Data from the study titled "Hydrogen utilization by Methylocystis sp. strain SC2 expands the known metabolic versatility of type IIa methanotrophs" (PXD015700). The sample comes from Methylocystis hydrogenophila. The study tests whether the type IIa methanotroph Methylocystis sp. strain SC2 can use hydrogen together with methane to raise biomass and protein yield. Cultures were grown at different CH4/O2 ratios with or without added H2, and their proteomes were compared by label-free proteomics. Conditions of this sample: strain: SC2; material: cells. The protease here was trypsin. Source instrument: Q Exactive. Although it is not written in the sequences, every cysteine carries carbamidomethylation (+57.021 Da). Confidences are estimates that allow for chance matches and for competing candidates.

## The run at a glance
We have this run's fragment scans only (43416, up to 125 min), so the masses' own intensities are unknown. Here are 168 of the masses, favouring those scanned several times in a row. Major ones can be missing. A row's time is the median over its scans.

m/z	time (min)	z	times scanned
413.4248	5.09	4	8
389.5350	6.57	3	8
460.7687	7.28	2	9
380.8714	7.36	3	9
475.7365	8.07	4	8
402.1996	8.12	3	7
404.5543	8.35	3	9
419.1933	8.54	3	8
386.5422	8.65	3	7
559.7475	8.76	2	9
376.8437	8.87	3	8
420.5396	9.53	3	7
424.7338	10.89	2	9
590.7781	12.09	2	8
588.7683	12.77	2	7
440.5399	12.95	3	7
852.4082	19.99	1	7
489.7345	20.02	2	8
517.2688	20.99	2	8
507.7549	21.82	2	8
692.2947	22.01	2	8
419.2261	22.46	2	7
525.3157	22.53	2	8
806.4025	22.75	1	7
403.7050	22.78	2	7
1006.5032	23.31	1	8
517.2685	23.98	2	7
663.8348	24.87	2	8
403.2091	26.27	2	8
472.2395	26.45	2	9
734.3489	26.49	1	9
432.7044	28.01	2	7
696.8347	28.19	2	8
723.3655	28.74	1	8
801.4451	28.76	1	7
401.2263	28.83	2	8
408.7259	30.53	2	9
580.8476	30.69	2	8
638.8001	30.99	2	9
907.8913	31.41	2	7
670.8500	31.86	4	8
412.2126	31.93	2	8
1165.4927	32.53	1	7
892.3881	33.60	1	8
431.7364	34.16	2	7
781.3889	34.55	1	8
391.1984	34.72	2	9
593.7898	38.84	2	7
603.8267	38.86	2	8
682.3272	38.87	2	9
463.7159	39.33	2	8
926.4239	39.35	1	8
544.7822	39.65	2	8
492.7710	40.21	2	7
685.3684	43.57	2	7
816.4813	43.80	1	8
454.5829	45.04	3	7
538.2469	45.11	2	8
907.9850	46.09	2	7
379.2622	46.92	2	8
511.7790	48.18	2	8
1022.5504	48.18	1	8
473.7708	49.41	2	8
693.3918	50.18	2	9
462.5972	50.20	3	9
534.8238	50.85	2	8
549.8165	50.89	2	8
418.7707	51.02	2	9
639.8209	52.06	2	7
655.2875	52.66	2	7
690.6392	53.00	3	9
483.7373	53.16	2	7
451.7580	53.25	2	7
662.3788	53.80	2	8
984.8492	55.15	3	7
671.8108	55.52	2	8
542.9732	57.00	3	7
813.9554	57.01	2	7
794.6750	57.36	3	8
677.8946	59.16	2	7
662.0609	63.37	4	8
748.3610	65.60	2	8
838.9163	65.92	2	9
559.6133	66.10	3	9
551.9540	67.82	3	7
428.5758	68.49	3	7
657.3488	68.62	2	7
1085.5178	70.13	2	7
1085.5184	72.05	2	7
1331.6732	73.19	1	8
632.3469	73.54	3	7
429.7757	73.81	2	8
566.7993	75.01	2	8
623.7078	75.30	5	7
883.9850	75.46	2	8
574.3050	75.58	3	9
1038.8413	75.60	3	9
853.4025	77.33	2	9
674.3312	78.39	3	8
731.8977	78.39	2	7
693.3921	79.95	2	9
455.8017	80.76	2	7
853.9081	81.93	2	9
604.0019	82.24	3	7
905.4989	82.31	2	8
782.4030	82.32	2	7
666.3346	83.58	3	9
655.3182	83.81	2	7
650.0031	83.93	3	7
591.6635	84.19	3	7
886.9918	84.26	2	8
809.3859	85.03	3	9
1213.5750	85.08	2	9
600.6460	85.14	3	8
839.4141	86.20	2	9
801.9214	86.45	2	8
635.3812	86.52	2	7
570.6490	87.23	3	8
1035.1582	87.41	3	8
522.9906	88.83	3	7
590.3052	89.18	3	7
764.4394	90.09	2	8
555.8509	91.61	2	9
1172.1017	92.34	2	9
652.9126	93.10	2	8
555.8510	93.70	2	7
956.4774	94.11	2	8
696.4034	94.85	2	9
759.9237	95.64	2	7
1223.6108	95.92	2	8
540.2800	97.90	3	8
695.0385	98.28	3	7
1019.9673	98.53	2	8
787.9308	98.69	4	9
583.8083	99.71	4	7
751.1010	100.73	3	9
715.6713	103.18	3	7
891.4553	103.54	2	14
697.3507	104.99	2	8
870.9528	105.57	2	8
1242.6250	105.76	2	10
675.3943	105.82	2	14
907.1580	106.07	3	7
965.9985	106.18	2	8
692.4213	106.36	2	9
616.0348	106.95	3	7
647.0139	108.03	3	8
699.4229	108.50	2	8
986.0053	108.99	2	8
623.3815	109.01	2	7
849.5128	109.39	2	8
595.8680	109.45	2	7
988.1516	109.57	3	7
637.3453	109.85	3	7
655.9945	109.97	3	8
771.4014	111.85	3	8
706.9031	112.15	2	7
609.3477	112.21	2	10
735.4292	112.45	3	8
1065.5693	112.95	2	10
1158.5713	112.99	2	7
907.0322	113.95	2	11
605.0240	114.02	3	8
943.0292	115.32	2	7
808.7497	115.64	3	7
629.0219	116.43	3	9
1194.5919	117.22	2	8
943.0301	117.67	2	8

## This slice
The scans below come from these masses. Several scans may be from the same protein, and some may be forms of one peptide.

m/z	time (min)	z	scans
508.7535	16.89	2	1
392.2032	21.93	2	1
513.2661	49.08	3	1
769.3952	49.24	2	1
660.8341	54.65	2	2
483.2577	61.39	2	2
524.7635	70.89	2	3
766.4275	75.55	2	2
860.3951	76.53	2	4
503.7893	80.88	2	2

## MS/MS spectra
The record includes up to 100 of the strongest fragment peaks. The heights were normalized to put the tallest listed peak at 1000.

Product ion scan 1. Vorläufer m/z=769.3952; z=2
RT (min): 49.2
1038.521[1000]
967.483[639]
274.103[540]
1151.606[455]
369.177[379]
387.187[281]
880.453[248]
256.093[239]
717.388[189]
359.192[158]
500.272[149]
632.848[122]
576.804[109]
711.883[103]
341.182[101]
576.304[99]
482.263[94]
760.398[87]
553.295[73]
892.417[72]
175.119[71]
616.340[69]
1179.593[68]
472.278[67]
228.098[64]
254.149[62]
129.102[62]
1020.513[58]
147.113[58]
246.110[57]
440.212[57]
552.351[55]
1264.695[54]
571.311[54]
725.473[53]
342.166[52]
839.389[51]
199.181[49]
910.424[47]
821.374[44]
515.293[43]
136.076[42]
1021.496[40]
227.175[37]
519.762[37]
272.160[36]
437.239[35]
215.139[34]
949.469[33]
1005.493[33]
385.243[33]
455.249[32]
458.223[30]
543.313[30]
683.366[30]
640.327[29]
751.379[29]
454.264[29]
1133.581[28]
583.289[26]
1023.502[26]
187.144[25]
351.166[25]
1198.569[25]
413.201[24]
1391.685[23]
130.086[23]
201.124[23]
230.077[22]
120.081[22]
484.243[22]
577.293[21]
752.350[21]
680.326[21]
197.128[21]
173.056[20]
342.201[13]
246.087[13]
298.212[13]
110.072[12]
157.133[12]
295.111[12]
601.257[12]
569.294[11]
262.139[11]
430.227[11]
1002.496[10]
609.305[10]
Peptide matches:
  DGTLLASYTTRPDK (prob. 99%)
Source protein: Exo-alpha-sialidase (F7D13_11000, A0ABX6EJK3, Methylocystis rosea)
Labelled peaks:
| m/z | ion |
|---|---|
| 147.113 | y1 |
| 262.139 | y2 |
| 359.192 | y3 |
| 515.293 | y4 |
| 616.340 | y5 |
| 717.388 | y6 |
| 880.453 | y7 |
| 967.483 | y8 |
| 484.243 | y8(2+) |
| 1038.521 | y9 |
| 519.762 | y9(2+) |
| 1151.606 | y10 |
| 576.304 | y10(2+) |
| 1264.695 | y11 |
| 632.848 | y11(2+) |
| 683.366 | y12(2+) |
| 711.883 | y13(2+) |
| 173.056 | b2 |
| 274.103 | b3 |
| 387.187 | b4 |
| 500.272 | b5 |
| 571.311 | b6 |
| 1023.502 | b10 |
| 1179.593 | b11 |
| 1391.685 | b13 |
| 129.102 | y1-18 |
| 130.086 | y1-17 |
| 341.182 | y3-18 |
| 342.166 | y3-17 |
| 949.469 | y8-18 |
| 1020.513 | y9-18 |
| 1021.496 | y9-17 |
| 256.093 | b3-18 |
| 369.177 | b4-18 |
| 482.263 | b5-18 |
| 553.295 | b6-18 |
| 640.327 | b7-18 |
| 1005.493 | b10-18 |
| 246.110 | a3 |
| 472.278 | a5 |
| 543.313 | a6 |
| 760.398 | p-18(2+) |
| 187.144 | int. TL-28 |
| 197.128 | int. TL-18 |
| 199.181 | int. LL-28 |
| 215.139 | int. TL |
| 227.175 | int. LL |
| 254.149 | int. GTL-18 |
| 272.160 | int. GTL |
| 298.212 | int. LLA |
| 385.243 | int. GTLL |
| 136.076 | Imm-Y |
| 576.804 | y10(2+)+i |

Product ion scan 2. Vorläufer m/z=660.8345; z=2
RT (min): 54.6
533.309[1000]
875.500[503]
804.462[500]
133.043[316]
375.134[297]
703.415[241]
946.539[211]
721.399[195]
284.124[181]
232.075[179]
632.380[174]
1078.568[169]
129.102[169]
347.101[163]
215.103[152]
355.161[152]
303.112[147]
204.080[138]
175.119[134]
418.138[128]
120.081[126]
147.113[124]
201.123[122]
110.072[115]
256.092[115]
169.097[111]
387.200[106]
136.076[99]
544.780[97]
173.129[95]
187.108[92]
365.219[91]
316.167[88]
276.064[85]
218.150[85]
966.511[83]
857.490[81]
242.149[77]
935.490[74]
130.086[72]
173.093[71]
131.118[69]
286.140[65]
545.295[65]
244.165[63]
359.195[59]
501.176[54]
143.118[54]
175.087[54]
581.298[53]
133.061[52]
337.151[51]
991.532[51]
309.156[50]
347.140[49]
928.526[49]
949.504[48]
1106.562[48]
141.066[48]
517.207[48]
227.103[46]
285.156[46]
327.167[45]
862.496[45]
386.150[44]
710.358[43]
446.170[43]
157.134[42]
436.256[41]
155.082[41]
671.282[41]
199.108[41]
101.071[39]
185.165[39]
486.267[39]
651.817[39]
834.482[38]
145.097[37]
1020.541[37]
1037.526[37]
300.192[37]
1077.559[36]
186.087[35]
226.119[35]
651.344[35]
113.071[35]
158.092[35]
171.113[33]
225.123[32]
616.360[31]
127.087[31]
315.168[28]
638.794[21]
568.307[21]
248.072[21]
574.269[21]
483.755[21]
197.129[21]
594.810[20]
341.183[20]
Peptide matches:
  VDCAATAVPAFAK (prob. 99%)
Source protein: Exo-alpha-sialidase (F7D13_11000, A0ABX6EJK3, Methylocystis rosea)
Labelled peaks:
| m/z | ion |
|---|---|
| 147.113 | y1 |
| 218.150 | y2 |
| 365.219 | y3 |
| 436.256 | y4 |
| 533.309 | y5 |
| 632.380 | y6 |
| 703.415 | y7 |
| 804.462 | y8 |
| 875.500 | y9 |
| 946.539 | y10 |
| 1106.562 | y11 |
| 215.103 | b2 |
| 375.134 | b3 |
| 446.170 | b4 |
| 517.207 | b5 |
| 129.102 | y1-18 |
| 130.086 | y1-17 |
| 201.123 | y2-17 |
| 857.490 | y9-18 |
| 928.526 | y10-18 |
| 544.780 | y11-18(2+) |
| 671.282 | b7-18 |
| 187.108 | a2 |
| 347.140 | a3 |
| 143.118 | int. AV-28 |
| 145.097 | int. AT-28 |
| 155.082 | int. AT-18 |
| 169.097 | int. PA |
| 171.113 | int. AV |
| 173.093 | int. AT |
| 197.129 | int. VP |
| 204.080 | int. CA-28 |
| 232.075 | int. CA |
| 248.072 | int. DC-28 |
| 276.064 | int. DC |
| 303.112 | int. CAA |
| 315.168 | int. AATA |
| 316.167 | int. PAF |
| 347.101 | int. DCA |
| 387.200 | int. PAFA |
| 418.138 | int. DCAA |
| 120.081 | Imm-F |
| 133.043 | Imm-C(cam) |

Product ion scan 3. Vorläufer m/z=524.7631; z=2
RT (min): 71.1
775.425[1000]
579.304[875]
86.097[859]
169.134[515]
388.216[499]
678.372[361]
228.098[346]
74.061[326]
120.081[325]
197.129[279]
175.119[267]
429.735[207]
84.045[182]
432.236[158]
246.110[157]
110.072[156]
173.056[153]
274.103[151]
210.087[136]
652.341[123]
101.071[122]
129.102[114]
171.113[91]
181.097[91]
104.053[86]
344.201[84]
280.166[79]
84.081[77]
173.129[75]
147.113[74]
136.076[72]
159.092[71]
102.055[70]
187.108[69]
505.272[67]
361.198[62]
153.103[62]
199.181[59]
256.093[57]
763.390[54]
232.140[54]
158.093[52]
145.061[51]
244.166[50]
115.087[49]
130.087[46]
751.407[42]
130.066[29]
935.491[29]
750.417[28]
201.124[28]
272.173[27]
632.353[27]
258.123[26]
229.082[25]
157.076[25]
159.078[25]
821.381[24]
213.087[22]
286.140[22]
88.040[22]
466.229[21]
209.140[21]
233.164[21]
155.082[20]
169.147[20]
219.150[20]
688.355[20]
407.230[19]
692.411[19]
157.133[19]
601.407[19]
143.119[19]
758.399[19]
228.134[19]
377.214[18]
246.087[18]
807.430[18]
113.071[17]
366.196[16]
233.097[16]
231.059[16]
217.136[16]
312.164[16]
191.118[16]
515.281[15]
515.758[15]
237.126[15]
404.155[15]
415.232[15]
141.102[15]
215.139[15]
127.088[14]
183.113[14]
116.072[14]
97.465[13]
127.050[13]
Peptide matches:
  DGTPVFAWR (prob. 99%)
Source protein: Exo-alpha-sialidase (F7D13_11000, A0ABX6EJK3, Methylocystis rosea)
Labelled peaks:
| m/z | ion |
|---|---|
| 175.119 | y1 |
| 361.198 | y2 |
| 432.236 | y3 |
| 579.304 | y4 |
| 678.372 | y5 |
| 775.425 | y6 |
| 388.216 | y6(2+) |
| 173.056 | b2 |
| 274.103 | b3 |
| 158.093 | y1-17 |
| 758.399 | y6-17 |
| 429.735 | y7-18(2+) |
| 256.093 | b3-18 |
| 88.040 | a1 |
| 145.061 | a2 |
| 246.110 | a3 |
| 515.758 | p-18(2+) |
| 159.078 | int. GT |
| 169.134 | int. PV-28 |
| 197.129 | int. PV |
| 258.123 | int. AW |
| 415.232 | int. PVFA |
| 74.061 | Imm-T |
| 120.081 | Imm-F |
| 159.092 | Imm-W |

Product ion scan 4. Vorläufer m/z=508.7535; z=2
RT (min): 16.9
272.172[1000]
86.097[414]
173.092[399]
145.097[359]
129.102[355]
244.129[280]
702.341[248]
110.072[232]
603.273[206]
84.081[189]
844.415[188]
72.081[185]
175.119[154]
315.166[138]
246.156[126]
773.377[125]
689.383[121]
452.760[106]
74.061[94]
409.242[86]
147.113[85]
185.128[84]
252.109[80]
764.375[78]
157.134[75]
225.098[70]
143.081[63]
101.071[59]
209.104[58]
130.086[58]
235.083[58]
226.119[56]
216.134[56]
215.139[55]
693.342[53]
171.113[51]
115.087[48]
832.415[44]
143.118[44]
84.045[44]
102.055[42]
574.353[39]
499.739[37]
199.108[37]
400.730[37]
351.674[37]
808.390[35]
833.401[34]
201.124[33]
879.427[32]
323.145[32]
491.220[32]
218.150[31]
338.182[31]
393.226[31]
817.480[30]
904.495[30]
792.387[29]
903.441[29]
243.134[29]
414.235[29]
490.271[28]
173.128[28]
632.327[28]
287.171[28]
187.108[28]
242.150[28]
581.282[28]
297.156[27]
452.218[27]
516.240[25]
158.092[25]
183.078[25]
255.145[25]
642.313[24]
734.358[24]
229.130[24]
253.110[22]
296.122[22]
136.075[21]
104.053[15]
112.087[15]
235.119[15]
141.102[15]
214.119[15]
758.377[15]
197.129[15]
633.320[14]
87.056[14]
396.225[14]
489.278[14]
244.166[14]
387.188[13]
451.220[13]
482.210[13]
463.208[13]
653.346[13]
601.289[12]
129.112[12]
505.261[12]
Peptide matches:
  TAAAVSEDPR (prob. 99%)
Source protein: D-alanyl-D-alanine carboxypeptidase (F7D13_00740, A0ABX6EDA8, Methylocystis rosea)
Labelled peaks:
| m/z | ion |
|---|---|
| 175.119 | y1 |
| 272.172 | y2 |
| 516.240 | y4 |
| 603.273 | y5 |
| 702.341 | y6 |
| 351.674 | y6(2+) |
| 773.377 | y7 |
| 844.415 | y8 |
| 173.092 | b2 |
| 244.129 | b3 |
| 315.166 | b4 |
| 414.235 | b5 |
| 158.092 | y1-17 |
| 255.145 | y2-17 |
| 226.119 | b3-18 |
| 297.156 | b4-18 |
| 396.225 | b5-18 |
| 74.061 | a1 |
| 145.097 | a2 |
| 216.134 | a3 |
| 287.171 | a4 |
| 115.087 | int. AA-28 |
| 143.081 | int. AA |
| 143.118 | int. AV-28 |
| 171.113 | int. AV |
| 187.108 | int. VS |
| 214.119 | int. AAA |
| 242.150 | int. AAV |
| 387.188 | int. AVSE |
| 72.081 | Imm-V |
| 84.045 | Imm-E-18 |
| 102.055 | Imm-E |
| 112.087 | Imm-R-17 |
| 129.112 | Imm-R |

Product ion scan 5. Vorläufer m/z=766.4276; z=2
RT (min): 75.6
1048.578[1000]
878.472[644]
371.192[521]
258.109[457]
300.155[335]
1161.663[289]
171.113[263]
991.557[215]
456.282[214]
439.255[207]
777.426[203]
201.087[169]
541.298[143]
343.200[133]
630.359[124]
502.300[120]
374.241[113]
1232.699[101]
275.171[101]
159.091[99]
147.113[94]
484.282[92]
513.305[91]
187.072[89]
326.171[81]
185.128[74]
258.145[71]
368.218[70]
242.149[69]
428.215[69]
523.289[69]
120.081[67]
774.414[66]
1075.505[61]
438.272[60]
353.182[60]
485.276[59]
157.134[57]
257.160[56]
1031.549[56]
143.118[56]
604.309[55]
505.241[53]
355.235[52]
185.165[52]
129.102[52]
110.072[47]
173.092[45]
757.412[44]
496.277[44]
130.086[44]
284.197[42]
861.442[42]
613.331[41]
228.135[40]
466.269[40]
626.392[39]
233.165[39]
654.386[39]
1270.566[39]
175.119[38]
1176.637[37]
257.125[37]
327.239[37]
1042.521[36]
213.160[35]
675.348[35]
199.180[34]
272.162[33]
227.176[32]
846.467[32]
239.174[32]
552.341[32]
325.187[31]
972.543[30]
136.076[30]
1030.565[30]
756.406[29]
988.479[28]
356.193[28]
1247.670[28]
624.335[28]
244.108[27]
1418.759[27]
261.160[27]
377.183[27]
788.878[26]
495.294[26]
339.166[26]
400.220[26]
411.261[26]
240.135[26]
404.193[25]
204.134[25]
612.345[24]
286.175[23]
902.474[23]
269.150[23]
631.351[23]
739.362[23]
Peptide matches: unassigned

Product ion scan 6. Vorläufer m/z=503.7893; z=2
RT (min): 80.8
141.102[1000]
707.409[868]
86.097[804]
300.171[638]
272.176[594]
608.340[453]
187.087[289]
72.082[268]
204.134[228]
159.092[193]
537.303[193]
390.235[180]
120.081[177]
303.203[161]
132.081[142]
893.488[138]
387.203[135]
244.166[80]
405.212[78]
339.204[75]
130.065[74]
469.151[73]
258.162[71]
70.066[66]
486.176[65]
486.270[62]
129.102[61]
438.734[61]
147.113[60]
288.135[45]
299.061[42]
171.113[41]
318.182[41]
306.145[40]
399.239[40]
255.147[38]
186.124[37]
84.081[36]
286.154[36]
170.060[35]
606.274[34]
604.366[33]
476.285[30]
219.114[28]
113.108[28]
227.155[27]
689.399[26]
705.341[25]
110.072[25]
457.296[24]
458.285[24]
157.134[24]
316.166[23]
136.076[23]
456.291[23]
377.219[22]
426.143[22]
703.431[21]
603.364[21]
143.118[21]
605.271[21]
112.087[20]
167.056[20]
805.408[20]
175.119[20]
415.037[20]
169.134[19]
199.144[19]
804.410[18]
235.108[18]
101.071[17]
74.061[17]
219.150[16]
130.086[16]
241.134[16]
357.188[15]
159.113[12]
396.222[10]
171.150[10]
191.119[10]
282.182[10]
Peptide matches:
  LWVAFSVGK (prob. 99%)
Source protein: Exo-alpha-sialidase (F7D13_11000, A0ABX6EJK3, Methylocystis rosea)
Labelled peaks:
| m/z | ion |
|---|---|
| 147.113 | y1 |
| 204.134 | y2 |
| 303.203 | y3 |
| 390.235 | y4 |
| 537.303 | y5 |
| 608.340 | y6 |
| 707.409 | y7 |
| 893.488 | y8 |
| 300.171 | b2 |
| 399.239 | b3 |
| 129.102 | y1-18 |
| 130.086 | y1-17 |
| 186.124 | y2-18 |
| 689.399 | y7-18 |
| 438.734 | y8-17(2+) |
| 272.176 | a2 |
| 143.118 | int. VA-28 |
| 171.113 | int. VA |
| 191.119 | int. AF-28 |
| 219.114 | int. AF |
| 235.108 | int. FS |
| 258.162 | int. WV-28 |
| 286.154 | int. WV |
| 288.135 | int. AFS-18 |
| 306.145 | int. AFS |
| 318.182 | int. VAF |
| 405.212 | int. VAFS |
| 72.082 | Imm-V |
| 84.081 | Imm-K-17 |
| 86.097 | Imm-L/I |
| 120.081 | Imm-F |
| 159.092 | Imm-W |

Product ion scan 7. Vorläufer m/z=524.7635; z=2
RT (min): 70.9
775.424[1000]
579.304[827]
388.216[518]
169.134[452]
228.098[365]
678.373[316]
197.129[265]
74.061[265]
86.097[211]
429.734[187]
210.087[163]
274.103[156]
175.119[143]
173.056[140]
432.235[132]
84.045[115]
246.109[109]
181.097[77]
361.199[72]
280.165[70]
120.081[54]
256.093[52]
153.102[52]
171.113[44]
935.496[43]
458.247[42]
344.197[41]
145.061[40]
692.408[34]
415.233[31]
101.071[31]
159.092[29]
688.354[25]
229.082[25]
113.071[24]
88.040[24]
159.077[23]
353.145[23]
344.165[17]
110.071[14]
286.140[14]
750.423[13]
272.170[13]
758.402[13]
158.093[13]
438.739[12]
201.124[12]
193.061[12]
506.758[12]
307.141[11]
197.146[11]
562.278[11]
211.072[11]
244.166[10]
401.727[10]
Same precursor as scan 3 and at about the same time. The peaks in common include scan 3's b3, y1, y2, y3, y4, y5, y6 and y6(2+).
Peptide matches:
  DGTPVFAWR (prob. 99%)
Source protein: Exo-alpha-sialidase (F7D13_11000, A0ABX6EJK3, Methylocystis rosea)
Labelled peaks:
| m/z | ion |
|---|---|
| 175.119 | y1 |
| 361.199 | y2 |
| 432.235 | y3 |
| 579.304 | y4 |
| 678.373 | y5 |
| 775.424 | y6 |
| 388.216 | y6(2+) |
| 438.739 | y7(2+) |
| 173.056 | b2 |
| 274.103 | b3 |
| 158.093 | y1-17 |
| 562.278 | y4-17 |
| 758.402 | y6-17 |
| 429.734 | y7-18(2+) |
| 458.247 | y8-18(2+) |
| 256.093 | b3-18 |
| 353.145 | b4-18 |
| 88.040 | a1 |
| 145.061 | a2 |
| 246.109 | a3 |
| 159.077 | int. GT |
| 169.134 | int. PV-28 |
| 197.129 | int. PV |
| 344.197 | int. PVF |
| 415.233 | int. PVFA |
| 74.061 | Imm-T |
| 120.081 | Imm-F |
| 159.092 | Imm-W |

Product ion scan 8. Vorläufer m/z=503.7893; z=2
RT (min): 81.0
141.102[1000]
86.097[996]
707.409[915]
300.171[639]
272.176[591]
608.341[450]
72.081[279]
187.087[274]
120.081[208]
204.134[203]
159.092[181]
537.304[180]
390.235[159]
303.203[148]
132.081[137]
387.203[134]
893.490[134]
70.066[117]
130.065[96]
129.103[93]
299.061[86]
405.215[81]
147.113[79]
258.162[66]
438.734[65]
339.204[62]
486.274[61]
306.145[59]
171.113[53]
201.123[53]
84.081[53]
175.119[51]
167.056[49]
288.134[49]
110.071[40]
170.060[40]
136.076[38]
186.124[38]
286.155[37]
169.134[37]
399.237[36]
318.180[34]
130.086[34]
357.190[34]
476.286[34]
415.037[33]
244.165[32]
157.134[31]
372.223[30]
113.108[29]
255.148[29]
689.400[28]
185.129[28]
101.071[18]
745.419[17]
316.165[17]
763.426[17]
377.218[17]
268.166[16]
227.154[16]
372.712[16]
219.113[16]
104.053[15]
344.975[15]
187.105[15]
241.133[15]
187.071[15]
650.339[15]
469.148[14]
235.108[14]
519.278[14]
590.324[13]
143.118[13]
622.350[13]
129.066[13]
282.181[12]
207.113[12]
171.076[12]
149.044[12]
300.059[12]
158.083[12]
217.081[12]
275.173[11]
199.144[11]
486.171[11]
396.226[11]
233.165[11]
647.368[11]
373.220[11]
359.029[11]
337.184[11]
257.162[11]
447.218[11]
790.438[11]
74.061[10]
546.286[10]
Same precursor as scan 6 and at about the same time. Recurring here: that scan's y1, y2, y3, y4, y5, y6, y7 and y8.
Peptide matches:
  LWVAFSVGK (prob. 99%)
Source protein: Exo-alpha-sialidase (F7D13_11000, A0ABX6EJK3, Methylocystis rosea)
Labelled peaks:
| m/z | ion |
|---|---|
| 147.113 | y1 |
| 204.134 | y2 |
| 303.203 | y3 |
| 390.235 | y4 |
| 537.304 | y5 |
| 608.341 | y6 |
| 707.409 | y7 |
| 893.490 | y8 |
| 300.171 | b2 |
| 399.237 | b3 |
| 129.103 | y1-18 |
| 130.086 | y1-17 |
| 186.124 | y2-18 |
| 372.223 | y4-18 |
| 689.400 | y7-18 |
| 438.734 | y8-17(2+) |
| 272.176 | a2 |
| 143.118 | int. VA-28 |
| 171.113 | int. VA |
| 207.113 | int. FS-28 |
| 219.113 | int. AF |
| 235.108 | int. FS |
| 258.162 | int. WV-28 |
| 286.155 | int. WV |
| 288.134 | int. AFS-18 |
| 306.145 | int. AFS |
| 318.180 | int. VAF |
| 357.190 | int. WVA |
| 405.215 | int. VAFS |
| 72.081 | Imm-V |
| 84.081 | Imm-K-17 |
| 86.097 | Imm-L/I |
| 120.081 | Imm-F |
| 159.092 | Imm-W |

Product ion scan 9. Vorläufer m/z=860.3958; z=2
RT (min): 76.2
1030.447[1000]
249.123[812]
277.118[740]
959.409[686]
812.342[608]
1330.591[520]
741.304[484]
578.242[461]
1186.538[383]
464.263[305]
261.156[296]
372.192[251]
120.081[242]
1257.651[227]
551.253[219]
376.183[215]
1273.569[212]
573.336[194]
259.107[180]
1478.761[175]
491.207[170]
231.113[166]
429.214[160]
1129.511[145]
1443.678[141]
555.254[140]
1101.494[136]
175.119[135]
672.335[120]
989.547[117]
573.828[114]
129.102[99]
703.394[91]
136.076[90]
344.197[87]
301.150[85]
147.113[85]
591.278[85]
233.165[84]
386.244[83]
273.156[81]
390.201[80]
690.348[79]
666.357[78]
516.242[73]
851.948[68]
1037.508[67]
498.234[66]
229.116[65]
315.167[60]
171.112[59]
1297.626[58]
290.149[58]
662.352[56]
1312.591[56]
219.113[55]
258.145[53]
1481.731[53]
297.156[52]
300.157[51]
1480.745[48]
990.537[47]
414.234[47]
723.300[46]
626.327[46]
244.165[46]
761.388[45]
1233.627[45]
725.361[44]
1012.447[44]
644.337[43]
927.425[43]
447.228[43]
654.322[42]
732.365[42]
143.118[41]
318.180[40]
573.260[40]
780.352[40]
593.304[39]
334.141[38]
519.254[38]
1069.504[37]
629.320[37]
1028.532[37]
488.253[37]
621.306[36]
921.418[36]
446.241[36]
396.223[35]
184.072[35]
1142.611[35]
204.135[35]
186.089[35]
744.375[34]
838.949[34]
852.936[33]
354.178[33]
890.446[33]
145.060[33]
Peptide matches:
  EFLGSGVAFAYSDDGGK (prob. 99%)
Source protein: Exo-alpha-sialidase (F7D13_11000, A0ABX6EJK3, Methylocystis rosea)
Labelled peaks:
| m/z | ion |
|---|---|
| 147.113 | y1 |
| 204.135 | y2 |
| 261.156 | y3 |
| 376.183 | y4 |
| 491.207 | y5 |
| 578.242 | y6 |
| 741.304 | y7 |
| 812.342 | y8 |
| 959.409 | y9 |
| 1030.447 | y10 |
| 1129.511 | y11 |
| 1186.538 | y12 |
| 1273.569 | y13 |
| 1330.591 | y14 |
| 1443.678 | y15 |
| 277.118 | b2 |
| 390.201 | b3 |
| 447.228 | b4 |
| 591.278 | b6 |
| 690.348 | b7 |
| 761.388 | b8 |
| 129.102 | y1-18 |
| 723.300 | y7-18 |
| 1012.447 | y10-18 |
| 1312.591 | y14-18 |
| 259.107 | b2-18 |
| 372.192 | b3-18 |
| 429.214 | b4-18 |
| 516.242 | b5-18 |
| 672.335 | b7-18 |
| 890.446 | b9-18 |
| 249.123 | a2 |
| 662.352 | a7 |
| 143.118 | int. LG-28 |
| 145.060 | int. GS |
| 171.112 | int. LG |
| 219.113 | int. AF |
| 258.145 | int. LGS |
| 290.149 | int. AFA |
| 301.150 | int. GSGV |
| 315.167 | int. LGSG |
| 318.180 | int. FLG |
| 120.081 | Imm-F |
| 136.076 | Imm-Y |
Likely also present: FLEADRPTLVDFAAR (2+), giving y1 175.119, y4 464.263, b6 732.365, y9 989.547, b11 1257.651

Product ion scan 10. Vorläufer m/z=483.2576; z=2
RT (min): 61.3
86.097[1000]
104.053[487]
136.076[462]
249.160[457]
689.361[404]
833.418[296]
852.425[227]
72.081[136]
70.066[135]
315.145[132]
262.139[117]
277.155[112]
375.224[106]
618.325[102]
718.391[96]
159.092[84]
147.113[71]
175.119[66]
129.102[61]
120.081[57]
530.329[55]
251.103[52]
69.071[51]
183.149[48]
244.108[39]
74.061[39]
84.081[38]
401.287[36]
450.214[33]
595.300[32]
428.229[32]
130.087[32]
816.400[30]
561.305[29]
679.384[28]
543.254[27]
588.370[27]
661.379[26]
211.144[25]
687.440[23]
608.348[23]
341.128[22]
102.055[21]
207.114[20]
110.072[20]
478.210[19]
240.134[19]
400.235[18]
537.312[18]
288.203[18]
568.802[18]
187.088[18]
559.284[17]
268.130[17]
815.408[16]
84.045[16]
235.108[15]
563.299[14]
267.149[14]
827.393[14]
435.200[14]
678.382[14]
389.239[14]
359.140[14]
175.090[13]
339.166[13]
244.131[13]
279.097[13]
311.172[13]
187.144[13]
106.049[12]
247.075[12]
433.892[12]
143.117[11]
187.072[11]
Peptide matches:
  IYAGWLDK (prob. 99%)
Source protein: Exo-alpha-sialidase (F7D13_11000, A0ABX6EJK3, Methylocystis rosea)
Labelled peaks:
| m/z | ion |
|---|---|
| 147.113 | y1 |
| 262.139 | y2 |
| 375.224 | y3 |
| 561.305 | y4 |
| 618.325 | y5 |
| 689.361 | y6 |
| 852.425 | y7 |
| 277.155 | b2 |
| 129.102 | y1-18 |
| 130.087 | y1-17 |
| 244.131 | y2-18 |
| 249.160 | a2 |
| 207.114 | int. YA-28 |
| 235.108 | int. YA |
| 244.108 | int. GW |
| 315.145 | int. AGW |
| 428.229 | int. AGWL |
| 478.210 | int. YAGW |
| 84.081 | Imm-K-17 |
| 86.097 | Imm-L/I |
| 136.076 | Imm-Y |
| 159.092 | Imm-W |

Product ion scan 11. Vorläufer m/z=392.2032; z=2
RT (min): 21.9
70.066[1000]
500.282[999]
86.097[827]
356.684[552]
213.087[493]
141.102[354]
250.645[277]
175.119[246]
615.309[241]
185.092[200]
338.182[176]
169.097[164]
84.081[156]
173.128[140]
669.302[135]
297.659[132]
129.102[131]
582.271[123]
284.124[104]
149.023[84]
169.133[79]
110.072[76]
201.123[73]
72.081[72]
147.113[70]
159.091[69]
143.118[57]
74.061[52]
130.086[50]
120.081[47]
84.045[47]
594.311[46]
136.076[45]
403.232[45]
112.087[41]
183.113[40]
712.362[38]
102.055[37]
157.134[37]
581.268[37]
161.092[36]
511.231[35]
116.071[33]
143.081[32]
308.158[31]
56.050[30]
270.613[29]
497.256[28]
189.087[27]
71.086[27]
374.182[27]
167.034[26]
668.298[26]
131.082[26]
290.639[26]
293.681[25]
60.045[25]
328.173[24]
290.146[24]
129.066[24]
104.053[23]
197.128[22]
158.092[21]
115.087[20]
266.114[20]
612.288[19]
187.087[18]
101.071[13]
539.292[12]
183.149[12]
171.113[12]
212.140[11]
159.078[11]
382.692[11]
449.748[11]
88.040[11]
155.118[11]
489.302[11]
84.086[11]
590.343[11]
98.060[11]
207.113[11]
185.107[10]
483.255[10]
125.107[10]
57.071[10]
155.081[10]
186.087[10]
Peptide matches:
  APDPIDR (prob. 99%)
Source protein: Helix-turn-helix transcriptional regulator (EHO51_04665, A0A3G8M2D0, Methylocystis rosea)
Labelled peaks:
| m/z | ion |
|---|---|
| 175.119 | y1 |
| 290.146 | y2 |
| 403.232 | y3 |
| 500.282 | y4 |
| 250.645 | y4(2+) |
| 615.309 | y5 |
| 308.158 | y5(2+) |
| 712.362 | y6 |
| 356.684 | y6(2+) |
| 169.097 | b2 |
| 284.124 | b3 |
| 158.092 | y1-17 |
| 483.255 | y4-17 |
| 266.114 | b3-18 |
| 141.102 | a2 |
| 185.092 | int. PD-28 |
| 213.087 | int. PD |
| 70.066 | Imm-P |
| 86.097 | Imm-L/I |
| 88.040 | Imm-D |
| 112.087 | Imm-R-17 |

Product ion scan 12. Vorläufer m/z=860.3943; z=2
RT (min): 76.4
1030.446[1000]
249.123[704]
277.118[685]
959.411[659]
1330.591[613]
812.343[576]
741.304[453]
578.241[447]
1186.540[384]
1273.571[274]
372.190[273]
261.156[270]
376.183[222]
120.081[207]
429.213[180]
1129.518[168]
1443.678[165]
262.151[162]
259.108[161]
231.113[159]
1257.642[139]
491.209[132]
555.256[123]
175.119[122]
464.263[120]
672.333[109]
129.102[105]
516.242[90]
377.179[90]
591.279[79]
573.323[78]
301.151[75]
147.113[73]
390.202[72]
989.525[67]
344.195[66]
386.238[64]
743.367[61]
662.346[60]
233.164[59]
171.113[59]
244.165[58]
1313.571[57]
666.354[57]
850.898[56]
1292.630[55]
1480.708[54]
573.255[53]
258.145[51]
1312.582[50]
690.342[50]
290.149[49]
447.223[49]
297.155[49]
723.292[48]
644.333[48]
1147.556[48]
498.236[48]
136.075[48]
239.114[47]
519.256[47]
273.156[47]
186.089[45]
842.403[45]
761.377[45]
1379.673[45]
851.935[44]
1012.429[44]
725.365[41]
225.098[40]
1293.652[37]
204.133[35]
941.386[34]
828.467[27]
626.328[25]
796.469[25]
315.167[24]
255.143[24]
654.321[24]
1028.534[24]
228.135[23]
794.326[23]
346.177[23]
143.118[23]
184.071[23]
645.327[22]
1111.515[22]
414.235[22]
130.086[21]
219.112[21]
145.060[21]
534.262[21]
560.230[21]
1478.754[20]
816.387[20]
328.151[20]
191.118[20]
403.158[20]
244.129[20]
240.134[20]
Same precursor as scan 9 and at about the same time. The peaks in common include that scan's y8, y9, y10, y11, y12, y13, y14 and y15.
Peptide matches:
  EFLGSGVAFAYSDDGGK (prob. 99%)
Source protein: Exo-alpha-sialidase (F7D13_11000, A0ABX6EJK3, Methylocystis rosea)
Labelled peaks:
| m/z | ion |
|---|---|
| 147.113 | y1 |
| 204.133 | y2 |
| 261.156 | y3 |
| 376.183 | y4 |
| 491.209 | y5 |
| 578.241 | y6 |
| 741.304 | y7 |
| 812.343 | y8 |
| 959.411 | y9 |
| 1030.446 | y10 |
| 1129.518 | y11 |
| 1186.540 | y12 |
| 1273.571 | y13 |
| 1330.591 | y14 |
| 1443.678 | y15 |
| 277.118 | b2 |
| 390.202 | b3 |
| 447.223 | b4 |
| 534.262 | b5 |
| 591.279 | b6 |
| 690.342 | b7 |
| 761.377 | b8 |
| 129.102 | y1-18 |
| 130.086 | y1-17 |
| 244.129 | y3-17 |
| 560.230 | y6-18 |
| 723.292 | y7-18 |
| 794.326 | y8-18 |
| 1012.429 | y10-18 |
| 1111.515 | y11-18 |
| 1312.582 | y14-18 |
| 1313.571 | y14-17 |
| 259.108 | b2-18 |
| 372.190 | b3-18 |
| 429.213 | b4-18 |
| 516.242 | b5-18 |
| 672.333 | b7-18 |
| 743.367 | b8-18 |
| 249.123 | a2 |
| 143.118 | int. LG-28 |
| 145.060 | int. GS |
| 171.113 | int. LG |
| 191.118 | int. AF-28 |
| 219.112 | int. AF |
| 228.135 | int. GVA |
| 240.134 | int. LGS-18 |
| 258.145 | int. LGS |
| 290.149 | int. AFA |
| 301.151 | int. GSGV |
| 315.167 | int. LGSG |
| 120.081 | Imm-F |
| 136.075 | Imm-Y |

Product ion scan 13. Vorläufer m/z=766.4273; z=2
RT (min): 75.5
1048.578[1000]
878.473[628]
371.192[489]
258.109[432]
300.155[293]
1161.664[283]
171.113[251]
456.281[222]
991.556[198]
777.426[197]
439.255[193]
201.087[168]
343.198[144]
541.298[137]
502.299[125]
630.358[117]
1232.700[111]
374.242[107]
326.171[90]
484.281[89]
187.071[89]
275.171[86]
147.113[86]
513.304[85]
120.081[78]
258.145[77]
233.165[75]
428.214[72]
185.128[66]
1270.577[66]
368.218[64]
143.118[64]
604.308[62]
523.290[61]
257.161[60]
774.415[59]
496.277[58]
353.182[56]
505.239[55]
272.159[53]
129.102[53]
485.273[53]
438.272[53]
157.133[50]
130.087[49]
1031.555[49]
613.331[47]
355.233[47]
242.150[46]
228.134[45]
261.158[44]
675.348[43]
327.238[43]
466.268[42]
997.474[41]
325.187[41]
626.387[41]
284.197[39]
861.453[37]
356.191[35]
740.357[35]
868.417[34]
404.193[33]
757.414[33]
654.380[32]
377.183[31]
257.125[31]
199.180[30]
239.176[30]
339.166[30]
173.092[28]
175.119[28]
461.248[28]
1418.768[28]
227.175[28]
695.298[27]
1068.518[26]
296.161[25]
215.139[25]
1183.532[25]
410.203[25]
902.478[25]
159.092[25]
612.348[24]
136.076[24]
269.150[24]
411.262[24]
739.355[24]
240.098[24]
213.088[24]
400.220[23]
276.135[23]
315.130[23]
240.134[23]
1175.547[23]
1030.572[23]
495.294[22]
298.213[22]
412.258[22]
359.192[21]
Peptide matches: unidentified

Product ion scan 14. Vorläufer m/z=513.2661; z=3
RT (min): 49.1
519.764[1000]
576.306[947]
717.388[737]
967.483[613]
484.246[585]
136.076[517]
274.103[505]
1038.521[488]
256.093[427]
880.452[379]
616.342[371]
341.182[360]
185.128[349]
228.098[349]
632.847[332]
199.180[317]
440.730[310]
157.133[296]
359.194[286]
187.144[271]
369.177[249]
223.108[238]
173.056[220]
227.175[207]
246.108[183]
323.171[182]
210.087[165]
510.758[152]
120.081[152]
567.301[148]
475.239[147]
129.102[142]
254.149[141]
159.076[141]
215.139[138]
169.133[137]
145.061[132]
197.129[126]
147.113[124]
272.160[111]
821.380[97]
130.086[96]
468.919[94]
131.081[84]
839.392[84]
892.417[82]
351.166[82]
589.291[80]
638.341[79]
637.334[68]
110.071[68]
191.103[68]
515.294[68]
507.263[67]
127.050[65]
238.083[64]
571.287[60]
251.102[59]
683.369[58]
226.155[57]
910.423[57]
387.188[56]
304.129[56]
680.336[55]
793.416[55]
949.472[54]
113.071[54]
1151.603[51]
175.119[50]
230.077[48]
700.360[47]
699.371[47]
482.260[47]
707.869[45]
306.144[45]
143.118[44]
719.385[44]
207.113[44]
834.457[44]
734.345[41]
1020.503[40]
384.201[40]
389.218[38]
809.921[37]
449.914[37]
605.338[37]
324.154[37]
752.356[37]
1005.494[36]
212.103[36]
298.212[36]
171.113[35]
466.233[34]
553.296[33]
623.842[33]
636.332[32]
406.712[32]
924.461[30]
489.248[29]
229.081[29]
The same neutral mass as scan 1, in a different charge state and at about the same time. Recurring here: scan 1's y8, y8(2+), y9, y9(2+), y10, y10(2+), y11(2+) and y12(2+).
Peptide matches:
  DGTLLASYTTRPDK (prob. 99%)
Source protein: Exo-alpha-sialidase (F7D13_11000, A0ABX6EJK3, Methylocystis rosea)
Labelled peaks:
| m/z | ion |
|---|---|
| 147.113 | y1 |
| 359.194 | y3 |
| 515.294 | y4 |
| 616.342 | y5 |
| 717.388 | y6 |
| 880.452 | y7 |
| 440.730 | y7(2+) |
| 967.483 | y8 |
| 484.246 | y8(2+) |
| 1038.521 | y9 |
| 519.764 | y9(2+) |
| 1151.603 | y10 |
| 576.306 | y10(2+) |
| 632.847 | y11(2+) |
| 683.369 | y12(2+) |
| 173.056 | b2 |
| 274.103 | b3 |
| 387.188 | b4 |
| 129.102 | y1-18 |
| 130.086 | y1-17 |
| 341.182 | y3-18 |
| 700.360 | y6-17 |
| 949.472 | y8-18 |
| 475.239 | y8-18(2+) |
| 1020.503 | y9-18 |
| 510.758 | y9-18(2+) |
| 567.301 | y10-18(2+) |
| 623.842 | y11-18(2+) |
| 256.093 | b3-18 |
| 369.177 | b4-18 |
| 482.260 | b5-18 |
| 553.296 | b6-18 |
| 1005.494 | b10-18 |
| 145.061 | a2 |
| 246.108 | a3 |
| 507.263 | p-18(3+) |
| 131.081 | int. GT-28 |
| 157.133 | int. LA-28 |
| 159.076 | int. GT |
| 185.128 | int. LA |
| 187.144 | int. TL-28 |
| 197.129 | int. TL-18 |
| 199.180 | int. LL-28 |
| 215.139 | int. TL |
| 223.108 | int. SY-28 |
| 227.175 | int. LL |
| 251.102 | int. SY |
| 254.149 | int. GTL-18 |
| 272.160 | int. GTL |
| 298.212 | int. LLA |
| 136.076 | Imm-Y |

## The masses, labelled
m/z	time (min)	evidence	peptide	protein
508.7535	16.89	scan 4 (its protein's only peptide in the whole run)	TAAAVSEDPR	D-alanyl-D-alanine carboxypeptidase (A0ABX6EDA8) (rests on one peptide)
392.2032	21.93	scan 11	APDPIDR	Helix-turn-helix transcriptional regulator (A0A3G8M2D0)
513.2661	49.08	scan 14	DGTLLASYTTRPDK	Exo-alpha-sialidase (A0ABX6EJK3)
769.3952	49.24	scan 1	DGTLLASYTTRPDK	Exo-alpha-sialidase (A0ABX6EJK3)
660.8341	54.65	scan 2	VDCAATAVPAFAK	Exo-alpha-sialidase (A0ABX6EJK3)
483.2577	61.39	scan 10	IYAGWLDK	Exo-alpha-sialidase (A0ABX6EJK3)
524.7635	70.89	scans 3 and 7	DGTPVFAWR	Exo-alpha-sialidase (A0ABX6EJK3)
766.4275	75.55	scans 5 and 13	unassigned	-
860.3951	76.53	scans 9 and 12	EFLGSGVAFAYSDDGGK	Exo-alpha-sialidase (A0ABX6EJK3)
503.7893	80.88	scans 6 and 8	LWVAFSVGK	Exo-alpha-sialidase (A0ABX6EJK3)

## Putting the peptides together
- Scans 1, 2, 3, 6, 7, 8, 9, 10, 12 and 14: 6 peptides of Exo-alpha-sialidase (F7D13_11000, A0ABX6EJK3, Methylocystis rosea). These scans cover residues 57-69, 73-81, 124-137, 180-187, 199-215 and 240-248 of its 429 residues.